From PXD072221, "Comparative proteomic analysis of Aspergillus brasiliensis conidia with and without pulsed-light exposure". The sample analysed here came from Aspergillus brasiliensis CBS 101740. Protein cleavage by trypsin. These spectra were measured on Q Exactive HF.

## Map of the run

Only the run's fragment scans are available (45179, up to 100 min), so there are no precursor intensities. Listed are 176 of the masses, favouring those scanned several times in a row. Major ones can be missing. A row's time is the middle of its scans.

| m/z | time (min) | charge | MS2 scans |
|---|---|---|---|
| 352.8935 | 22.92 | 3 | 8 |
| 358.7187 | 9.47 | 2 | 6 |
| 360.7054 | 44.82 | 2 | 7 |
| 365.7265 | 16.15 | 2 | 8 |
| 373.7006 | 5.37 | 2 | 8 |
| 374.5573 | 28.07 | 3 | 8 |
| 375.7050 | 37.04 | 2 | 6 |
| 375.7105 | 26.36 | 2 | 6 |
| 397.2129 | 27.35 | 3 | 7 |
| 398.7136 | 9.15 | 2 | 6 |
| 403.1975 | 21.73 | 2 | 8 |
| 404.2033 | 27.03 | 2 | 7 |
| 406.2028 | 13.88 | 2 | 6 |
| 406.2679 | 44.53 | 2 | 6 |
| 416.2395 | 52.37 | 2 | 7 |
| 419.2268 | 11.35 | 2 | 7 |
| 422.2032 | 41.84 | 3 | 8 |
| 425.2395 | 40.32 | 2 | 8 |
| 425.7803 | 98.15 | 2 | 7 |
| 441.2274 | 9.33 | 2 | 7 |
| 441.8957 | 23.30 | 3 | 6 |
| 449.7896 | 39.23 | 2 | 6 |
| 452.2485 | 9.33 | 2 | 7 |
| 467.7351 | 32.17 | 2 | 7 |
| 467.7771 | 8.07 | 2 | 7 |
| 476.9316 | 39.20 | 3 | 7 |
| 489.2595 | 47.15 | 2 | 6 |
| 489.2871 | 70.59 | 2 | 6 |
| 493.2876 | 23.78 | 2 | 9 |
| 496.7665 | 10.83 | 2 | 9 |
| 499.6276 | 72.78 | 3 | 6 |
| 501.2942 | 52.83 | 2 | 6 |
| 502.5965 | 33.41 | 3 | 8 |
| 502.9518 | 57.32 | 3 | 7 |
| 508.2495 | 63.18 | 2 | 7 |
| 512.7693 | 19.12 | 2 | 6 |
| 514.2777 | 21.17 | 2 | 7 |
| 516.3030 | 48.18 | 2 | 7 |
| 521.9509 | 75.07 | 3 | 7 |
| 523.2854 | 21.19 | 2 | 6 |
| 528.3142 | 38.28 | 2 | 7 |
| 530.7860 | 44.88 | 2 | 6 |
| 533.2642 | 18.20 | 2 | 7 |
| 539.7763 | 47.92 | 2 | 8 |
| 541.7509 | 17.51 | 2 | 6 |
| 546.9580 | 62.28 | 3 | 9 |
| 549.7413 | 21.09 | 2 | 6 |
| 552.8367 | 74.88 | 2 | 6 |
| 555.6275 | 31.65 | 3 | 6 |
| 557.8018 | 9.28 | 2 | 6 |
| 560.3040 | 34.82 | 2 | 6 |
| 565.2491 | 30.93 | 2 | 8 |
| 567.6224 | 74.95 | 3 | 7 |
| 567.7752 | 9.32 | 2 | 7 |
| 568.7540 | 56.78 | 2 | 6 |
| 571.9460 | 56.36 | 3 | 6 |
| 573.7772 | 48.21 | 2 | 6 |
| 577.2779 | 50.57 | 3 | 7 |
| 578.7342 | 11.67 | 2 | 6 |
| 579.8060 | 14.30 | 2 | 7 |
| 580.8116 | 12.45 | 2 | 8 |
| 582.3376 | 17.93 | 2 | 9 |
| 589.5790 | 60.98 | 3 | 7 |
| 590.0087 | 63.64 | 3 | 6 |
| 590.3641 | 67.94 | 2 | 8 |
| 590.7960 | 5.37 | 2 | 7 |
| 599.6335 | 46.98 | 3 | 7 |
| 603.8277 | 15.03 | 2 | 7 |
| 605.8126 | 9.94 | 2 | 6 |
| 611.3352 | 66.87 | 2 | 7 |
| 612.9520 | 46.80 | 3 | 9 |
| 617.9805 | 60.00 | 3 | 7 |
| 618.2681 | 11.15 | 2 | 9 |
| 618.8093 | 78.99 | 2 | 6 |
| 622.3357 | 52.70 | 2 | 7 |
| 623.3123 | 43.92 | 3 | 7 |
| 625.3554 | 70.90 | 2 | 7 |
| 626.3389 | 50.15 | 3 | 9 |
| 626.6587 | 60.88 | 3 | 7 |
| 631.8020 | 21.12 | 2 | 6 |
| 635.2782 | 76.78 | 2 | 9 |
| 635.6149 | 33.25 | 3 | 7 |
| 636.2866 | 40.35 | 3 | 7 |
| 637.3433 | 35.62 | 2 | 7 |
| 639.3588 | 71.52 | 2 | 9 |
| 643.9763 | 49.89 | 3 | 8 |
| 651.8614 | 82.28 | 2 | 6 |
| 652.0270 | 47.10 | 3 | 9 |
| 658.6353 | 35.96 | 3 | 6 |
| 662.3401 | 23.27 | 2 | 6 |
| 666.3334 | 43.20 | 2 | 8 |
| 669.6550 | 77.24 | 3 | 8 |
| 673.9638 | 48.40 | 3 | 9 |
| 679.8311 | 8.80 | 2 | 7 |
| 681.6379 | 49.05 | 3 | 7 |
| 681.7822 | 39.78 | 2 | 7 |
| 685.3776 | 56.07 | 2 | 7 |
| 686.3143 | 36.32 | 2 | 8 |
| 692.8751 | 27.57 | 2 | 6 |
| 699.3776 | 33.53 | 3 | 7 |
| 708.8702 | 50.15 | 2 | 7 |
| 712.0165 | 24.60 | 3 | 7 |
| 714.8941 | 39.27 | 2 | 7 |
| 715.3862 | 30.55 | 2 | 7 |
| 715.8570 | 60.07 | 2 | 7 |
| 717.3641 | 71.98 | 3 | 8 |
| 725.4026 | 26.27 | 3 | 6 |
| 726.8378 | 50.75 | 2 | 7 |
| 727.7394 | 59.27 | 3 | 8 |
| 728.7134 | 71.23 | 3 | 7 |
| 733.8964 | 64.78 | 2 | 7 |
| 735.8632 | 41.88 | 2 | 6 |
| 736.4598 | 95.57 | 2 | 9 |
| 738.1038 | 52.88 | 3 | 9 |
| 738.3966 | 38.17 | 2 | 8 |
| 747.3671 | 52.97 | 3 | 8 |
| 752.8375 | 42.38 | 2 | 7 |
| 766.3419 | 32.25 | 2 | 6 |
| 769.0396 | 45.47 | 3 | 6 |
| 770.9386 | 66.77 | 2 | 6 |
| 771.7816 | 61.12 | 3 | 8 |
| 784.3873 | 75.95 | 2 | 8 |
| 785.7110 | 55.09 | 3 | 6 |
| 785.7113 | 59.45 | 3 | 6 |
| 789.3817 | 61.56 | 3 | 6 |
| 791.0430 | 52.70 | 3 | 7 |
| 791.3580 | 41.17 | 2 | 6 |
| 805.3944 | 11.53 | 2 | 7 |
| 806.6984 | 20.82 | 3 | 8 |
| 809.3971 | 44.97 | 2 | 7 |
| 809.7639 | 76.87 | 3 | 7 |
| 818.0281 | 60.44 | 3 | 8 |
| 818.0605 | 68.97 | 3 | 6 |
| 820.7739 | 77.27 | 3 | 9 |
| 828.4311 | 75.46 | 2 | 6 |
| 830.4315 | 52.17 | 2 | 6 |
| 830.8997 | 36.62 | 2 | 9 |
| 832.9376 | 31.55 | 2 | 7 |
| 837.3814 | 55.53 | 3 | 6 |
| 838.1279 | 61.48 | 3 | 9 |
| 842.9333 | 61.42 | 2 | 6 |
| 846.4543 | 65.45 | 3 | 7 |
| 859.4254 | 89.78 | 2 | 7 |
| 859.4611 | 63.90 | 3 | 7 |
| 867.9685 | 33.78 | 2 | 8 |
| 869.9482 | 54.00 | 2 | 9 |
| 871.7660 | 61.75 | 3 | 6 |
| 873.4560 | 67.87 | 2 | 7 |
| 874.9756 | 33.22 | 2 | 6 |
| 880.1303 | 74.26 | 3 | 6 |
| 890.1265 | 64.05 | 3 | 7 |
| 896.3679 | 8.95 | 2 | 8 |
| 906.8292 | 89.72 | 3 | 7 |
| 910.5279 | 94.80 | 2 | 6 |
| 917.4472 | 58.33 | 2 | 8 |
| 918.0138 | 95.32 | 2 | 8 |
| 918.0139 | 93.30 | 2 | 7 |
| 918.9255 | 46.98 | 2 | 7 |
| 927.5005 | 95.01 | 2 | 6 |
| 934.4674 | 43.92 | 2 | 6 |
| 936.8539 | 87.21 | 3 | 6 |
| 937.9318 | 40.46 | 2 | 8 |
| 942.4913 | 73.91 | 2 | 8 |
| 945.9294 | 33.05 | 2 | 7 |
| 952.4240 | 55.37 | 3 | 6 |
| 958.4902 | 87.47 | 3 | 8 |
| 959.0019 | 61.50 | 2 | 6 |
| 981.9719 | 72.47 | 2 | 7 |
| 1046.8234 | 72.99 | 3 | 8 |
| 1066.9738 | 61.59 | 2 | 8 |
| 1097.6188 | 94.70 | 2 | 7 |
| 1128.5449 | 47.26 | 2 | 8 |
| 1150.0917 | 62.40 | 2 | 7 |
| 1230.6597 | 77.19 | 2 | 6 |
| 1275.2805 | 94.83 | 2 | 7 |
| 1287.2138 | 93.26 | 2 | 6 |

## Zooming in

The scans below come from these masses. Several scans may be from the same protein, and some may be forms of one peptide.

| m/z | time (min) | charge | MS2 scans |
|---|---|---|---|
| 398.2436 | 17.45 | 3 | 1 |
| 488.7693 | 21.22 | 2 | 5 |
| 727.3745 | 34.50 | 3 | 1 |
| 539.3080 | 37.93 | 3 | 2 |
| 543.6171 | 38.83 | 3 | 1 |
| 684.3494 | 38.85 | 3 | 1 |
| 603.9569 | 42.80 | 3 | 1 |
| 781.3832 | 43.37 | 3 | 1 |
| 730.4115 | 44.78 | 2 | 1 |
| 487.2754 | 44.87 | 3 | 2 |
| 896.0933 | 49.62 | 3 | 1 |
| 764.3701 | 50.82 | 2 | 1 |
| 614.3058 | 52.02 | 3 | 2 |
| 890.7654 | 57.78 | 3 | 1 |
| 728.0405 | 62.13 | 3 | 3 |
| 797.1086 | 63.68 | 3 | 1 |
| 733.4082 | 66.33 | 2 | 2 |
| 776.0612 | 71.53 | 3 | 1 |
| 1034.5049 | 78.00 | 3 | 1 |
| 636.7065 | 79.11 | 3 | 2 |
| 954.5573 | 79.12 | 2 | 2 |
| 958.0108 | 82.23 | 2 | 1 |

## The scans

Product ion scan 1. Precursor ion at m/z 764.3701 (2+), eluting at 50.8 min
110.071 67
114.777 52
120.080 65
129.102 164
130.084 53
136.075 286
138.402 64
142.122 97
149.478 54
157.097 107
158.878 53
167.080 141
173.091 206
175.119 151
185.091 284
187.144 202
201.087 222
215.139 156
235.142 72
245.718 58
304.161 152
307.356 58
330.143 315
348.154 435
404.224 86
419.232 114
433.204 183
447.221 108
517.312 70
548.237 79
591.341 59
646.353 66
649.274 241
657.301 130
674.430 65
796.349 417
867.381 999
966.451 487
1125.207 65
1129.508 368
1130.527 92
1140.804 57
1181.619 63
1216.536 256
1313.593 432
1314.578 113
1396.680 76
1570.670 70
Identified fragments: immonium F at 120.080, immonium Y at 136.075, int. PS-CO at 157.097, int. PS-H2O at 167.080, y(1)+ at 175.119, int. PS at 185.091, a(2)+ at 187.144, b(2)+ at 215.139, y(2)+ at 304.161, int. PSY-H2O at 330.143, int. PSY at 348.154, y(3)+ at 433.204, int. PSYV at 447.221, y(4)+ at 548.237, y(5)+ at 649.274, y(11)++ at 657.301, y(6)+ at 796.349, y(7)+ at 867.381, y(8)+ at 966.451, y(9)+ at 1129.508, y(10)+ at 1216.536, y(11)+ at 1313.593
Plausible peptides:
1) ITPSYVAFTDEER (prob. 99%)
Source protein: Endoplasmic reticulum chaperone BIP (ASPBRDRAFT_25437, A0A1L9V1X6)

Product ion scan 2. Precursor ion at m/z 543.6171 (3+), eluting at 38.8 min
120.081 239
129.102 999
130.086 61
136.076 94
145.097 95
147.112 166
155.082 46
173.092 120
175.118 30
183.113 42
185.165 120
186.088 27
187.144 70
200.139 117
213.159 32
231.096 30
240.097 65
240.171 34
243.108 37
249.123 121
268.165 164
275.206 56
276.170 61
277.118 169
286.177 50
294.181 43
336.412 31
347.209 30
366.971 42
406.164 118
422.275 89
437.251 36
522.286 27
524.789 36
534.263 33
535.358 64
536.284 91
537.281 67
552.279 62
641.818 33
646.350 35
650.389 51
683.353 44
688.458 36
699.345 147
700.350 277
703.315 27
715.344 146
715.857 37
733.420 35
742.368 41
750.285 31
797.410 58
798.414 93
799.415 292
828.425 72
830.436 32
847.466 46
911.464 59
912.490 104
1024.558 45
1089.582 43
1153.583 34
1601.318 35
Identified fragments: immonium F at 120.081, y(1)-H2O+ at 129.102, y(1)-NH3+ at 130.086, y(1)+ at 147.112, b(2)-NH3+ at 183.113, b(2)+ at 200.139, y(2)+ at 275.206, b(3)+ at 347.209, y(3)+ at 422.275, precursor-CH4SO+++ at 522.286, y(4)+ at 535.358, y(10)++ at 641.818, y(5)+ at 650.389, y(11)-CH4SO++ at 683.353, y(11)++ at 715.344, y(6)-CH4SO+ at 733.420, y(7)-CH4SO+ at 847.466, y(7)+ at 911.464, y(8)+ at 1024.558, y(9)+ at 1153.583
Plausible peptides:
1) AKFEELNM[+15.9949]DLFKK (prob. 99%)
Source protein: Endoplasmic reticulum chaperone BIP (ASPBRDRAFT_25437, A0A1L9V1X6)
Probable second peptide in the scan: ATIVYGNAFK [z=2] - b(2)+ at 173.092, b(3)+ at 286.177, y(2)+ at 294.181, y(5)+ at 536.284, y(6)+ at 699.345, y(7)+ at 798.414

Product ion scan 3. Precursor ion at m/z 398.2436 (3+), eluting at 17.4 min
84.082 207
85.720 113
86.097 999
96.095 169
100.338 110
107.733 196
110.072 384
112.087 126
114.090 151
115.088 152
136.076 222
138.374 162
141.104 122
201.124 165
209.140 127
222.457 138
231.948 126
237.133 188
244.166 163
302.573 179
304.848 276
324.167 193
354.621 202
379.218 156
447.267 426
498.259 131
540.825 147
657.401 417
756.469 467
Identified fragments: immonium K-NH3 at 84.082, immonium L/I at 86.097, immonium H at 110.072, immonium R-NH3 at 112.087, b(2)+ at 201.124, int. VH-CO at 209.140, int. VH at 237.133, y(2)+ at 244.166, int. SVH at 324.167, y(8)++ at 447.267, y(6)+ at 657.401, y(7)+ at 756.469
Plausible peptides:
1) ISVHVTVRGPK (prob. 99%)
Source protein: 60S ribosomal protein L11 (ASPBRDRAFT_126882, A0A1L9UHX0)

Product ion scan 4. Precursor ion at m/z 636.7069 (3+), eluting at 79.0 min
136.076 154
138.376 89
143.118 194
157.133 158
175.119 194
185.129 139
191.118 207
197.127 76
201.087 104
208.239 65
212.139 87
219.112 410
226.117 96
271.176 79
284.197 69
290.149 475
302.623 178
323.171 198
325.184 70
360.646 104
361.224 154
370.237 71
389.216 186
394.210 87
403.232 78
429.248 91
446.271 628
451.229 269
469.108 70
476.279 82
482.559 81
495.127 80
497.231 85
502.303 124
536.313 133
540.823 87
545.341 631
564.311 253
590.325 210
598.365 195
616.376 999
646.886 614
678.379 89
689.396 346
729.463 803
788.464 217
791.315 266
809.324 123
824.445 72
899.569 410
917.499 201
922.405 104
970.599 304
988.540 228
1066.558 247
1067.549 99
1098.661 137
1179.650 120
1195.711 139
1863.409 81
Identified fragments: int. LA-CO at 157.133, y(1)+ at 175.119, int. LA at 185.129, a(2)+ at 191.118, b(2)+ at 219.112, int. PQ at 226.117, y(2)-NH3+ at 271.176, int. AVI at 284.197, b(3)+ at 290.149, int. PPQ at 323.171, int. INP at 325.184, a(4)+ at 361.224, b(4)+ at 389.216, int. PPQA at 394.210, y(4)-NH3+ at 429.248, y(4)+ at 446.271, int. PPQAG at 451.229, b(5)+ at 502.303, y(11)-H2O++ at 540.823, y(5)+ at 545.341, int. PPQAGI at 564.311, y(12)++ at 598.365, y(6)+ at 616.376, y(13)++ at 646.886, y(7)+ at 729.463, y(9)+ at 899.569, y(10)+ at 970.599, b(11)+ at 1066.558, y(11)+ at 1098.661, b(12)+ at 1179.650, y(12)+ at 1195.711
Plausible peptides:
1) FAAVINPPQAGILAVGTIR (prob. 99%)
Source protein: Acetyltransferase component of pyruvate dehydrogenase complex (ASPBRDRAFT_42030, A0A1L9UKU3)

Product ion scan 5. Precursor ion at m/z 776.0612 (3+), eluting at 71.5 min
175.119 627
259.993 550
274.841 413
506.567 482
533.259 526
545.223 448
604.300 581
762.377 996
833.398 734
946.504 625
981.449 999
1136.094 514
Identified fragments: y(1)+ at 175.119, y(5)+ at 533.259, y(6)+ at 604.300, y(8)+ at 762.377, y(9)+ at 833.398, y(10)+ at 946.504, b(10)+ at 981.449
Plausible peptides:
1) SHTVGLEDAAISQALASAAAAESR (prob. 90%)
Source protein: Signal recognition particle subunit SRP68 (ASPBRDRAFT_40422, A0A1L9UU09)

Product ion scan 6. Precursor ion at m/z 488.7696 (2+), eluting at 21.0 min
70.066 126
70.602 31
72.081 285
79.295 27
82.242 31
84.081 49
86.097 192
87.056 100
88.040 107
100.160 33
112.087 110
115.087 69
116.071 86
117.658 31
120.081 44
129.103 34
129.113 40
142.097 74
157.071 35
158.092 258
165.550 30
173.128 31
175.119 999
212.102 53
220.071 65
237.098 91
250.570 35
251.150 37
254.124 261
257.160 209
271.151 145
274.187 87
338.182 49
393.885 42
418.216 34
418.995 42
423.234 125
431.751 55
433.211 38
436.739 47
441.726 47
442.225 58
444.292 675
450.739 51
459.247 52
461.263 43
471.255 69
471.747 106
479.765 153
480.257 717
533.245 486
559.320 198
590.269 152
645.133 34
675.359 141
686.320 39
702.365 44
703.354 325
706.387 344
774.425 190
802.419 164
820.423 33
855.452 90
Identified fragments: immonium V at 72.081, immonium L/I at 86.097, a(1)+ at 87.056, immonium D at 88.040, immonium R-NH3 at 112.087, immonium F at 120.081, immonium R at 129.113, y(1)-NH3+ at 158.092, y(1)+ at 175.119, b(2)-NH3+ at 254.124, y(2)-NH3+ at 257.160, b(2)+ at 271.151, y(2)+ at 274.187, b(3)+ at 418.216, y(7)-NH3++ at 423.234, y(7)++ at 431.751, int. FDGI at 433.211, y(4)+ at 444.292, precursor-H2O++ at 479.765, precursor-NH3++ at 480.257, b(4)+ at 533.245, y(5)+ at 559.320, b(5)+ at 590.269, a(6)+ at 675.359, b(6)-NH3+ at 686.320, b(6)+ at 703.354, y(6)+ at 706.387, a(7)+ at 774.425, b(7)+ at 802.419
Plausible peptides:
1) NRFDGIVR (prob. 99%)
Source protein: 60S ribosomal protein L11 (ASPBRDRAFT_126882, A0A1L9UHX0)

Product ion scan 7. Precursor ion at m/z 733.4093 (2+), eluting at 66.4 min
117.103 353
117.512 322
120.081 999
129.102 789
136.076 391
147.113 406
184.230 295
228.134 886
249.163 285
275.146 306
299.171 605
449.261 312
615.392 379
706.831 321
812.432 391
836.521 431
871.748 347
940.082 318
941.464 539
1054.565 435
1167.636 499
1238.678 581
Identified fragments: immonium F at 120.081, y(1)-H2O+ at 129.102, y(1)+ at 147.113, b(2)+ at 228.134, b(3)+ at 299.171, y(7)+ at 812.432, y(8)+ at 941.464, y(9)+ at 1054.565, y(10)+ at 1167.636, y(11)+ at 1238.678
Plausible peptides:
1) VQALLEEFFGGKK (prob. 99%)
Source protein: Endoplasmic reticulum chaperone BIP (ASPBRDRAFT_25437, A0A1L9V1X6)

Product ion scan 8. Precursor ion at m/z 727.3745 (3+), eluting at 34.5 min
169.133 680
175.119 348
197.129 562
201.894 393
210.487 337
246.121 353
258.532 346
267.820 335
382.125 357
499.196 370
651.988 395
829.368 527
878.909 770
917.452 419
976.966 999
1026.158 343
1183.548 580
Identified fragments: y(1)+ at 175.119, y(14)++ at 829.368, y(15)++ at 878.909, y(8)+ at 917.452, y(17)++ at 976.966, y(10)+ at 1183.548
Plausible peptides:
1) KVPVVNSSWHEEN[+0.9840]GQTVIR (prob. 60%)
2) KVPVVNSSWHEENGQ[+0.9840]TVIR (prob. 15%)
The fragments leave the site open.
Source protein: Acetyltransferase component of pyruvate dehydrogenase complex (ASPBRDRAFT_42030, A0A1L9UKU3), if the peptide is right

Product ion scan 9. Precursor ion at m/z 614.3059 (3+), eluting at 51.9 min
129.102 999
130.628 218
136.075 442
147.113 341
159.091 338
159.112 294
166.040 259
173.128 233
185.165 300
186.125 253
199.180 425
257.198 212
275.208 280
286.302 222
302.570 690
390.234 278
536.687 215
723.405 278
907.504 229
Identified fragments: none made
Plausible peptides: none found

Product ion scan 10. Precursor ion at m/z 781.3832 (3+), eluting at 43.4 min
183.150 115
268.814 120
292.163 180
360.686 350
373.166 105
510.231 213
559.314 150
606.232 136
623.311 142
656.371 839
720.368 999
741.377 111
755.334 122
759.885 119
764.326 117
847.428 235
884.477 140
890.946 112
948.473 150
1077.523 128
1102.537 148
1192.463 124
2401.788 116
Identified fragments: b(2)+ at 292.163, y(6)++ at 360.686, y(4)+ at 510.231, y(5)-CH4SO+ at 559.314, int. PTYED at 606.232, y(5)+ at 623.311, y(6)-CH4SO+ at 656.371, y(6)+ at 720.368, b(15)++ at 755.334, b(9)+ at 847.428, y(8)-CH4SO+ at 884.477, y(8)+ at 948.473, y(9)+ at 1077.523, b(12)+ at 1102.537
Plausible peptides:
1) YKPSASAAAGPTYEDIPLTSM[+15.9949]R (prob. 90%)
Source protein: Acetyltransferase component of pyruvate dehydrogenase complex (ASPBRDRAFT_42030, A0A1L9UKU3)

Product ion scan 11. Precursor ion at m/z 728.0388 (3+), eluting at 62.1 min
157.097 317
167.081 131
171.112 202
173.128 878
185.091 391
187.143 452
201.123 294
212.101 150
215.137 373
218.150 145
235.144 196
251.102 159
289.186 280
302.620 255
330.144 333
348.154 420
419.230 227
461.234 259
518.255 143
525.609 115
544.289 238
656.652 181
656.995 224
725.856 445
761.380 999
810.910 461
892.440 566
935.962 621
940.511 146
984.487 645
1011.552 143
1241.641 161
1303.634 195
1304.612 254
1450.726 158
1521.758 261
Relative to scan 1, the neutral mass is about 654.37 Da heavier. Shared peaks include scan 1's b(2)+. Moved by the same mass, divided by the ion's charge: scan 1's y(5)+ to 1303.634 (y(12)+ here), y(6)+ to 1450.726 (y(13)+ here), y(7)+ to 1521.758 (y(14)+ here), y(11)++ to 984.487 (y(18)++ here).
Identified fragments: int. VG at 157.097, int. PS-H2O at 167.081, int. VA at 171.112, int. PS at 185.091, a(2)+ at 187.143, y(2)-NH3+ at 201.123, b(2)+ at 215.137, y(2)+ at 218.150, int. SY at 251.102, y(3)+ at 289.186, int. PSY-H2O at 330.144, int. PSY at 348.154, int. VAFT at 419.230, y(5)+ at 461.234, y(10)++ at 544.289, y(13)++ at 725.856, y(14)++ at 761.380, y(15)++ at 810.910, y(16)++ at 892.440, y(17)++ at 935.962, y(9)-H2O+ at 940.511, y(18)++ at 984.487, y(12)+ at 1303.634, y(13)+ at 1450.726, y(14)+ at 1521.758
Plausible peptides:
1) ITPSYVAFTDEERLVGDAAK (prob. 99%)
Source protein: Endoplasmic reticulum chaperone BIP (ASPBRDRAFT_25437, A0A1L9V1X6)

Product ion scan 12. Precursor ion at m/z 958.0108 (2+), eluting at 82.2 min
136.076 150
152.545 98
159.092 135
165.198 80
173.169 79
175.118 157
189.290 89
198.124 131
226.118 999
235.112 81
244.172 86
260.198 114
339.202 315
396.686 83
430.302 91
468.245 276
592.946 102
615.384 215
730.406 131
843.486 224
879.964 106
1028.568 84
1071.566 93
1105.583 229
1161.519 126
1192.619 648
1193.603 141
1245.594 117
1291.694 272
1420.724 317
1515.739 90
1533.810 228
Identified fragments: int. PQ-CO at 198.124, int. PQ at 226.118, y(2)+ at 260.198, int. PQI at 339.202, y(4)+ at 430.302, int. PQIE at 468.245, y(6)+ at 615.384, y(7)+ at 730.406, y(8)+ at 843.486, y(16)++ at 879.964, y(10)+ at 1105.583, y(11)+ at 1192.619, y(12)+ at 1291.694, y(13)+ at 1420.724, y(14)+ at 1533.810
Plausible peptides:
1) GVPQIEVSFDLDANGILK (prob. 99%)
Source protein: Endoplasmic reticulum chaperone BIP (ASPBRDRAFT_25437, A0A1L9V1X6)

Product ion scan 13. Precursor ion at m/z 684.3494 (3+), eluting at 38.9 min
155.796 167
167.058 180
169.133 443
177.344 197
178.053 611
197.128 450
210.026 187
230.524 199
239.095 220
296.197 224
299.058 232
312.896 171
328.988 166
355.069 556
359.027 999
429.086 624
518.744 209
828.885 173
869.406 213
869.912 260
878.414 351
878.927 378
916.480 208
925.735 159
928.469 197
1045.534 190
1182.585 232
Identified fragments: a(2)+ at 169.133, b(2)+ at 197.128, b(3)+ at 296.197, y(14)++ at 828.885, y(15)-H2O++ at 869.406, y(15)-NH3++ at 869.912, y(15)++ at 878.414, y(8)+ at 916.480, y(9)+ at 1045.534, y(10)+ at 1182.585
Plausible peptides:
1) VPVVNSSWHEENGQTVIR (prob. 90%)
Source protein: Acetyltransferase component of pyruvate dehydrogenase complex (ASPBRDRAFT_42030, A0A1L9UKU3)

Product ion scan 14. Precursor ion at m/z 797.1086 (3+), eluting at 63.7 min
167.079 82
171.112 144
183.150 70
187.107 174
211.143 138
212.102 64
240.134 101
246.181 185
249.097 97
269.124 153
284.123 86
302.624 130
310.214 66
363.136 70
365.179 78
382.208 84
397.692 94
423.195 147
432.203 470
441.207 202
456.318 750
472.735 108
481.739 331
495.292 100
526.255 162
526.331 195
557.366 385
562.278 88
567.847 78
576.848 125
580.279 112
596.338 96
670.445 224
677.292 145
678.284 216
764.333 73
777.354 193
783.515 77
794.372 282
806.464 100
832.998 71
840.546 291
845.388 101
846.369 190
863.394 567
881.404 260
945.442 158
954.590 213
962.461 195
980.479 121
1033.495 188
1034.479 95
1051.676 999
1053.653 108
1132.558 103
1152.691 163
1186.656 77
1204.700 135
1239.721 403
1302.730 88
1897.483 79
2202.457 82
Identified fragments: int. VA at 171.112, int. VS at 187.107, int. PI at 211.143, int. PN at 212.102, y(2)+ at 246.181, b(2)-NH3+ at 249.097, int. PNG at 269.124, b(3)-NH3+ at 363.136, int. PNGL at 382.208, b(7)++ at 397.692, b(8)-H2O++ at 432.203, b(8)++ at 441.207, y(4)+ at 456.318, b(9)-H2O++ at 481.739, int. PNGLI at 495.292, b(10)++ at 526.255, y(10)++ at 526.331, y(5)+ at 557.366, y(11)-H2O++ at 567.847, y(11)++ at 576.848, b(5)+ at 580.279, int. PNGLIT at 596.338, y(6)+ at 670.445, b(6)-H2O+ at 677.292, b(6)-NH3+ at 678.284, b(7)-NH3+ at 777.354, b(7)+ at 794.372, y(8)+ at 840.546, b(8)-H2O+ at 863.394, b(8)+ at 881.404, y(9)+ at 954.590, b(9)-H2O+ at 962.461, b(9)+ at 980.479, b(10)-H2O+ at 1033.495, b(10)-NH3+ at 1034.479, b(11)-H2O+ at 1132.558, y(11)+ at 1152.691, y(12)+ at 1239.721
Plausible peptides:
1) QHNTVDVSVAVSTPNGLITPIVK (prob. 99%)
Source protein: Acetyltransferase component of pyruvate dehydrogenase complex (ASPBRDRAFT_42030, A0A1L9UKU3)

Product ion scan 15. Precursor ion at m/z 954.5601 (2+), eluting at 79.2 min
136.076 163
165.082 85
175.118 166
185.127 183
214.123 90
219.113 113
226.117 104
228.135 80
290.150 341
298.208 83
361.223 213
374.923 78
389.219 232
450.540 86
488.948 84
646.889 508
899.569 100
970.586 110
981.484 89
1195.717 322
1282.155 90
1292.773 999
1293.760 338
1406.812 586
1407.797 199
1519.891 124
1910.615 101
The same neutral mass as scan 4, at another charge and at about the same time. The peaks in common include that scan's b(2)+, b(3)+, b(4)+, y(1)+, y(9)+, y(12)+ and y(13)++.
Identified fragments: y(1)+ at 175.118, int. LA at 185.127, b(2)+ at 219.113, int. PQ at 226.117, int. IN at 228.135, b(3)+ at 290.150, a(4)+ at 361.223, b(4)+ at 389.219, y(13)++ at 646.889, y(9)+ at 899.569, y(12)+ at 1195.717, y(13)+ at 1292.773, y(14)+ at 1406.812
Plausible peptides:
1) FAAVINPPQAGILAVGTIR (prob. 99%)
Source protein: Acetyltransferase component of pyruvate dehydrogenase complex (ASPBRDRAFT_42030, A0A1L9UKU3)

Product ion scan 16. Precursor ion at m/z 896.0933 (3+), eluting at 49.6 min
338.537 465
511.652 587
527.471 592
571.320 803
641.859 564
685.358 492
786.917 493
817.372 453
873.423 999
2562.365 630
Identified fragments: y(5)+ at 571.320, y(6)+ at 685.358, y(8)+ at 873.423
Plausible peptides:
1) LKPEEYQGGTFTISNM[+15.9949]GMNPAVER with an M+1 precursor (prob. 55%)
Source protein: Acetyltransferase component of pyruvate dehydrogenase complex (ASPBRDRAFT_42030, A0A1L9UKU3), if the peptide is right

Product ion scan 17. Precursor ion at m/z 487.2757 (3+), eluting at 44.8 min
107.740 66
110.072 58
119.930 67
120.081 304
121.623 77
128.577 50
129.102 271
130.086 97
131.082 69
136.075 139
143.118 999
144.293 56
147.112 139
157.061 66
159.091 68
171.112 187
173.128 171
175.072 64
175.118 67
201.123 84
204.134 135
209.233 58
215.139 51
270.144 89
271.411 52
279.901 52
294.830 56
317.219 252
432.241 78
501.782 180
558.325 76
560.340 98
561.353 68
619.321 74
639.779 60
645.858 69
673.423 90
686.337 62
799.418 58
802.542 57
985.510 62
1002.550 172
Identified fragments: y(1)-H2O+ at 129.102, y(1)-NH3+ at 130.086, a(2)+ at 143.118, y(1)+ at 147.112, int. SS-H2O at 157.061, b(2)+ at 171.112, int. LS-CO at 173.128, int. SS at 175.072, int. LS at 201.123, y(2)+ at 204.134, y(3)+ at 317.219, y(4)+ at 432.241, y(9)++ at 501.782, y(10)++ at 558.325, y(5)+ at 560.340, y(6)+ at 673.423, y(9)+ at 1002.550
Plausible peptides:
1) GLSSISNQIKDLGK (prob. 99%)
Source protein: Acetyltransferase component of pyruvate dehydrogenase complex (ASPBRDRAFT_42030, A0A1L9UKU3)

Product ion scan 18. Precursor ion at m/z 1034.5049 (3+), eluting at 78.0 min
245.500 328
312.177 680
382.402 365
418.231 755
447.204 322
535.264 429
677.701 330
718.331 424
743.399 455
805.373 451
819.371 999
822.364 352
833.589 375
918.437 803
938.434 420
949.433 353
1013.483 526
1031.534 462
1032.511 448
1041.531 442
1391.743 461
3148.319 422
Identified fragments: y(2)+ at 312.177, y(6)+ at 718.331, y(7)+ at 819.371, y(8)+ at 918.437, y(9)+ at 1031.534
Plausible peptides:
1) VAVPVETEEGTAVEWDDQIIVTGSFDHR with an M+2 precursor (prob. 60%)
Source protein: Acetyltransferase component of pyruvate dehydrogenase complex (ASPBRDRAFT_42030, A0A1L9UKU3), if the peptide is right

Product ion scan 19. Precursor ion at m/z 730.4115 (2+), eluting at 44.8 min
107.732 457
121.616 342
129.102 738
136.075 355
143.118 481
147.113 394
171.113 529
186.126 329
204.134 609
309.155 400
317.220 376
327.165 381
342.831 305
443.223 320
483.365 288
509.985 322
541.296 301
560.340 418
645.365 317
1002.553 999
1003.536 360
Same neutral mass as scan 17, in a different charge state and at about the same time. Shared peaks include scan 17's b(2)+, y(1)+, y(2)+, y(3)+, y(5)+ and y(9)+.
Identified fragments: y(1)-H2O+ at 129.102, a(2)+ at 143.118, y(1)+ at 147.113, b(2)+ at 171.113, y(2)-H2O+ at 186.126, y(2)+ at 204.134, y(3)+ at 317.220, b(4)-H2O+ at 327.165, int. ISNQ at 443.223, y(5)+ at 560.340, y(12)++ at 645.365, y(9)+ at 1002.553
Plausible peptides:
1) GLSSISNQIKDLGK (prob. 90%)
Source protein: Acetyltransferase component of pyruvate dehydrogenase complex (ASPBRDRAFT_42030, A0A1L9UKU3)

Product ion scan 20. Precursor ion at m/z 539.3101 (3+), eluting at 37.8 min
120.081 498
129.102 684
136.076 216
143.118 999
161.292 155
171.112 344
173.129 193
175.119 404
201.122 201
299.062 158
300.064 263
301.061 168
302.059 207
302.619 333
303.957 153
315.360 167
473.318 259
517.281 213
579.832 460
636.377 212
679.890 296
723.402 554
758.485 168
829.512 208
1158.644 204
Against scan 19, the neutral mass is about 156.10 Da heavier. Shared peaks include scan 19's b(2)+. Moved by the same mass, divided by the ion's charge: scan 19's y(3)+ to 473.318 (y(4)+ here), y(12)++ to 723.402 (y(13)++ here).
Identified fragments: a(2)+ at 143.118, b(2)+ at 171.112, int. LS-CO at 173.129, y(1)+ at 175.119, int. LS at 201.122, y(4)+ at 473.318, y(10)++ at 579.832, y(11)++ at 636.377, y(12)++ at 679.890, y(13)++ at 723.402
Plausible peptides:
1) GLSSISNQIKDLGKR (prob. 99%)
Source protein: Acetyltransferase component of pyruvate dehydrogenase complex (ASPBRDRAFT_42030, A0A1L9UKU3)

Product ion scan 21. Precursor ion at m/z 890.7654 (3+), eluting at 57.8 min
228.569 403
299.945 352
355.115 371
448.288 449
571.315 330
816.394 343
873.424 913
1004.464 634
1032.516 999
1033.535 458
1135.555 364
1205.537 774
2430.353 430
Identified fragments: y(5)+ at 571.315, y(7)+ at 816.394, y(8)+ at 873.424, y(9)+ at 1004.464, y(11)+ at 1205.537
Plausible peptides:
1) LKPEEYQGGTFTISNMGMNPAVER with an M+1 precursor (prob. 60%)
Source protein: Acetyltransferase component of pyruvate dehydrogenase complex (ASPBRDRAFT_42030, A0A1L9UKU3), if the peptide is right

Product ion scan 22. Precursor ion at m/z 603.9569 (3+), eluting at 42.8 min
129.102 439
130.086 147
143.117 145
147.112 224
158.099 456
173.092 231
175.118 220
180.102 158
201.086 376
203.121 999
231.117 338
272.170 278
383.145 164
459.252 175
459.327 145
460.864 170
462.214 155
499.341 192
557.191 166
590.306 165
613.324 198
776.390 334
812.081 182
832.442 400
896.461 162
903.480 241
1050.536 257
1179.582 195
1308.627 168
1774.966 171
Identified fragments: y(1)-H2O+ at 129.102, y(1)-NH3+ at 130.086, y(1)+ at 147.112, int. AE-CO at 173.092, int. AE at 201.086, a(2)+ at 203.121, b(2)+ at 231.117, y(4)+ at 459.327, y(10)++ at 590.306, y(7)+ at 832.442, y(8)+ at 903.480, y(9)+ at 1050.536, y(10)+ at 1179.582, y(11)+ at 1308.627
Plausible peptides:
1) MVAEAEEFAEEDKAIK (prob. 99%)
Source protein: Endoplasmic reticulum chaperone BIP (ASPBRDRAFT_25437, A0A1L9V1X6)

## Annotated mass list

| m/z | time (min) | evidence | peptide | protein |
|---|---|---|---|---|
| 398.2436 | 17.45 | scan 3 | ISVHVTVRGPK | 60S ribosomal protein L11 (A0A1L9UHX0) |
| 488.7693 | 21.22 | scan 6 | NRFDGIVR | 60S ribosomal protein L11 (A0A1L9UHX0) |
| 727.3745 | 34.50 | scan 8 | KVPVVNSSWHEEN[+0.9840]GQTVIR (uncertain) | Acetyltransferase component of pyruvate dehydrogenase complex (A0A1L9UKU3), if the peptide is right |
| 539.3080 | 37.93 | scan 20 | GLSSISNQIKDLGKR | Acetyltransferase component of pyruvate dehydrogenase complex (A0A1L9UKU3) |
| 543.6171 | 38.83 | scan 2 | AKFEELNM[+15.9949]DLFKK | Endoplasmic reticulum chaperone BIP (A0A1L9V1X6) |
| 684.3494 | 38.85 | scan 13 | VPVVNSSWHEENGQTVIR | Acetyltransferase component of pyruvate dehydrogenase complex (A0A1L9UKU3) |
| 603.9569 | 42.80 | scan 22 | MVAEAEEFAEEDKAIK | Endoplasmic reticulum chaperone BIP (A0A1L9V1X6) |
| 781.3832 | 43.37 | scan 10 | YKPSASAAAGPTYEDIPLTSM[+15.9949]R | Acetyltransferase component of pyruvate dehydrogenase complex (A0A1L9UKU3) |
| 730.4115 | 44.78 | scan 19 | GLSSISNQIKDLGK | Acetyltransferase component of pyruvate dehydrogenase complex (A0A1L9UKU3) |
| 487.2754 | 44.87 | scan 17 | GLSSISNQIKDLGK | Acetyltransferase component of pyruvate dehydrogenase complex (A0A1L9UKU3) |
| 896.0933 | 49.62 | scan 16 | LKPEEYQGGTFTISNM[+15.9949]GMNPAVER with an M+1 precursor (uncertain) | Acetyltransferase component of pyruvate dehydrogenase complex (A0A1L9UKU3), if the peptide is right |
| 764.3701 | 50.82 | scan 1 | ITPSYVAFTDEER | Endoplasmic reticulum chaperone BIP (A0A1L9V1X6) |
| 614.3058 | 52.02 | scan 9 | unassigned | - |
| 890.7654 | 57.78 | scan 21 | LKPEEYQGGTFTISNMGMNPAVER with an M+1 precursor (uncertain) | Acetyltransferase component of pyruvate dehydrogenase complex (A0A1L9UKU3), if the peptide is right |
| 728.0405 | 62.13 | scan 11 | ITPSYVAFTDEERLVGDAAK | Endoplasmic reticulum chaperone BIP (A0A1L9V1X6) |
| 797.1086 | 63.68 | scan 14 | QHNTVDVSVAVSTPNGLITPIVK | Acetyltransferase component of pyruvate dehydrogenase complex (A0A1L9UKU3) |
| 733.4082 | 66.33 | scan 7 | VQALLEEFFGGKK | Endoplasmic reticulum chaperone BIP (A0A1L9V1X6) |
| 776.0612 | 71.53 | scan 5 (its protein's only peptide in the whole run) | SHTVGLEDAAISQALASAAAAESR | Signal recognition particle subunit SRP68 (A0A1L9UU09) (rests on one peptide) |
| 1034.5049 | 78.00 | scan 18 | VAVPVETEEGTAVEWDDQIIVTGSFDHR with an M+2 precursor (uncertain) | Acetyltransferase component of pyruvate dehydrogenase complex (A0A1L9UKU3), if the peptide is right |
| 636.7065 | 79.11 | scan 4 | FAAVINPPQAGILAVGTIR | Acetyltransferase component of pyruvate dehydrogenase complex (A0A1L9UKU3) |
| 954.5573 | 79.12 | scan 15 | FAAVINPPQAGILAVGTIR | Acetyltransferase component of pyruvate dehydrogenase complex (A0A1L9UKU3) |
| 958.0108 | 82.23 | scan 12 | GVPQIEVSFDLDANGILK | Endoplasmic reticulum chaperone BIP (A0A1L9V1X6) |

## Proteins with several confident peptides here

- Scans 1, 2, 7, 11, 12 and 22: 6 peptides of Endoplasmic reticulum chaperone BIP (ASPBRDRAFT_25437, A0A1L9V1X6). These scans cover residues 82-101, 344-356, 390-402, 512-529 and 560-575 of its 672 residues.
- Scans 3 and 6: 2 peptides of 60S ribosomal protein L11 (ASPBRDRAFT_126882, A0A1L9UHX0). These scans cover residues 69-79 and 169-176 of its 176 residues.
- Scans 4, 10, 13, 14, 15, 17, 19 and 20: 6 peptides of Acetyltransferase component of pyruvate dehydrogenase complex (ASPBRDRAFT_42030, A0A1L9UKU3). These scans cover residues 237-258, 320-360, 366-380 and 410-428 of its 483 residues. Scans 8, 16, 18 and 21 may belong here too.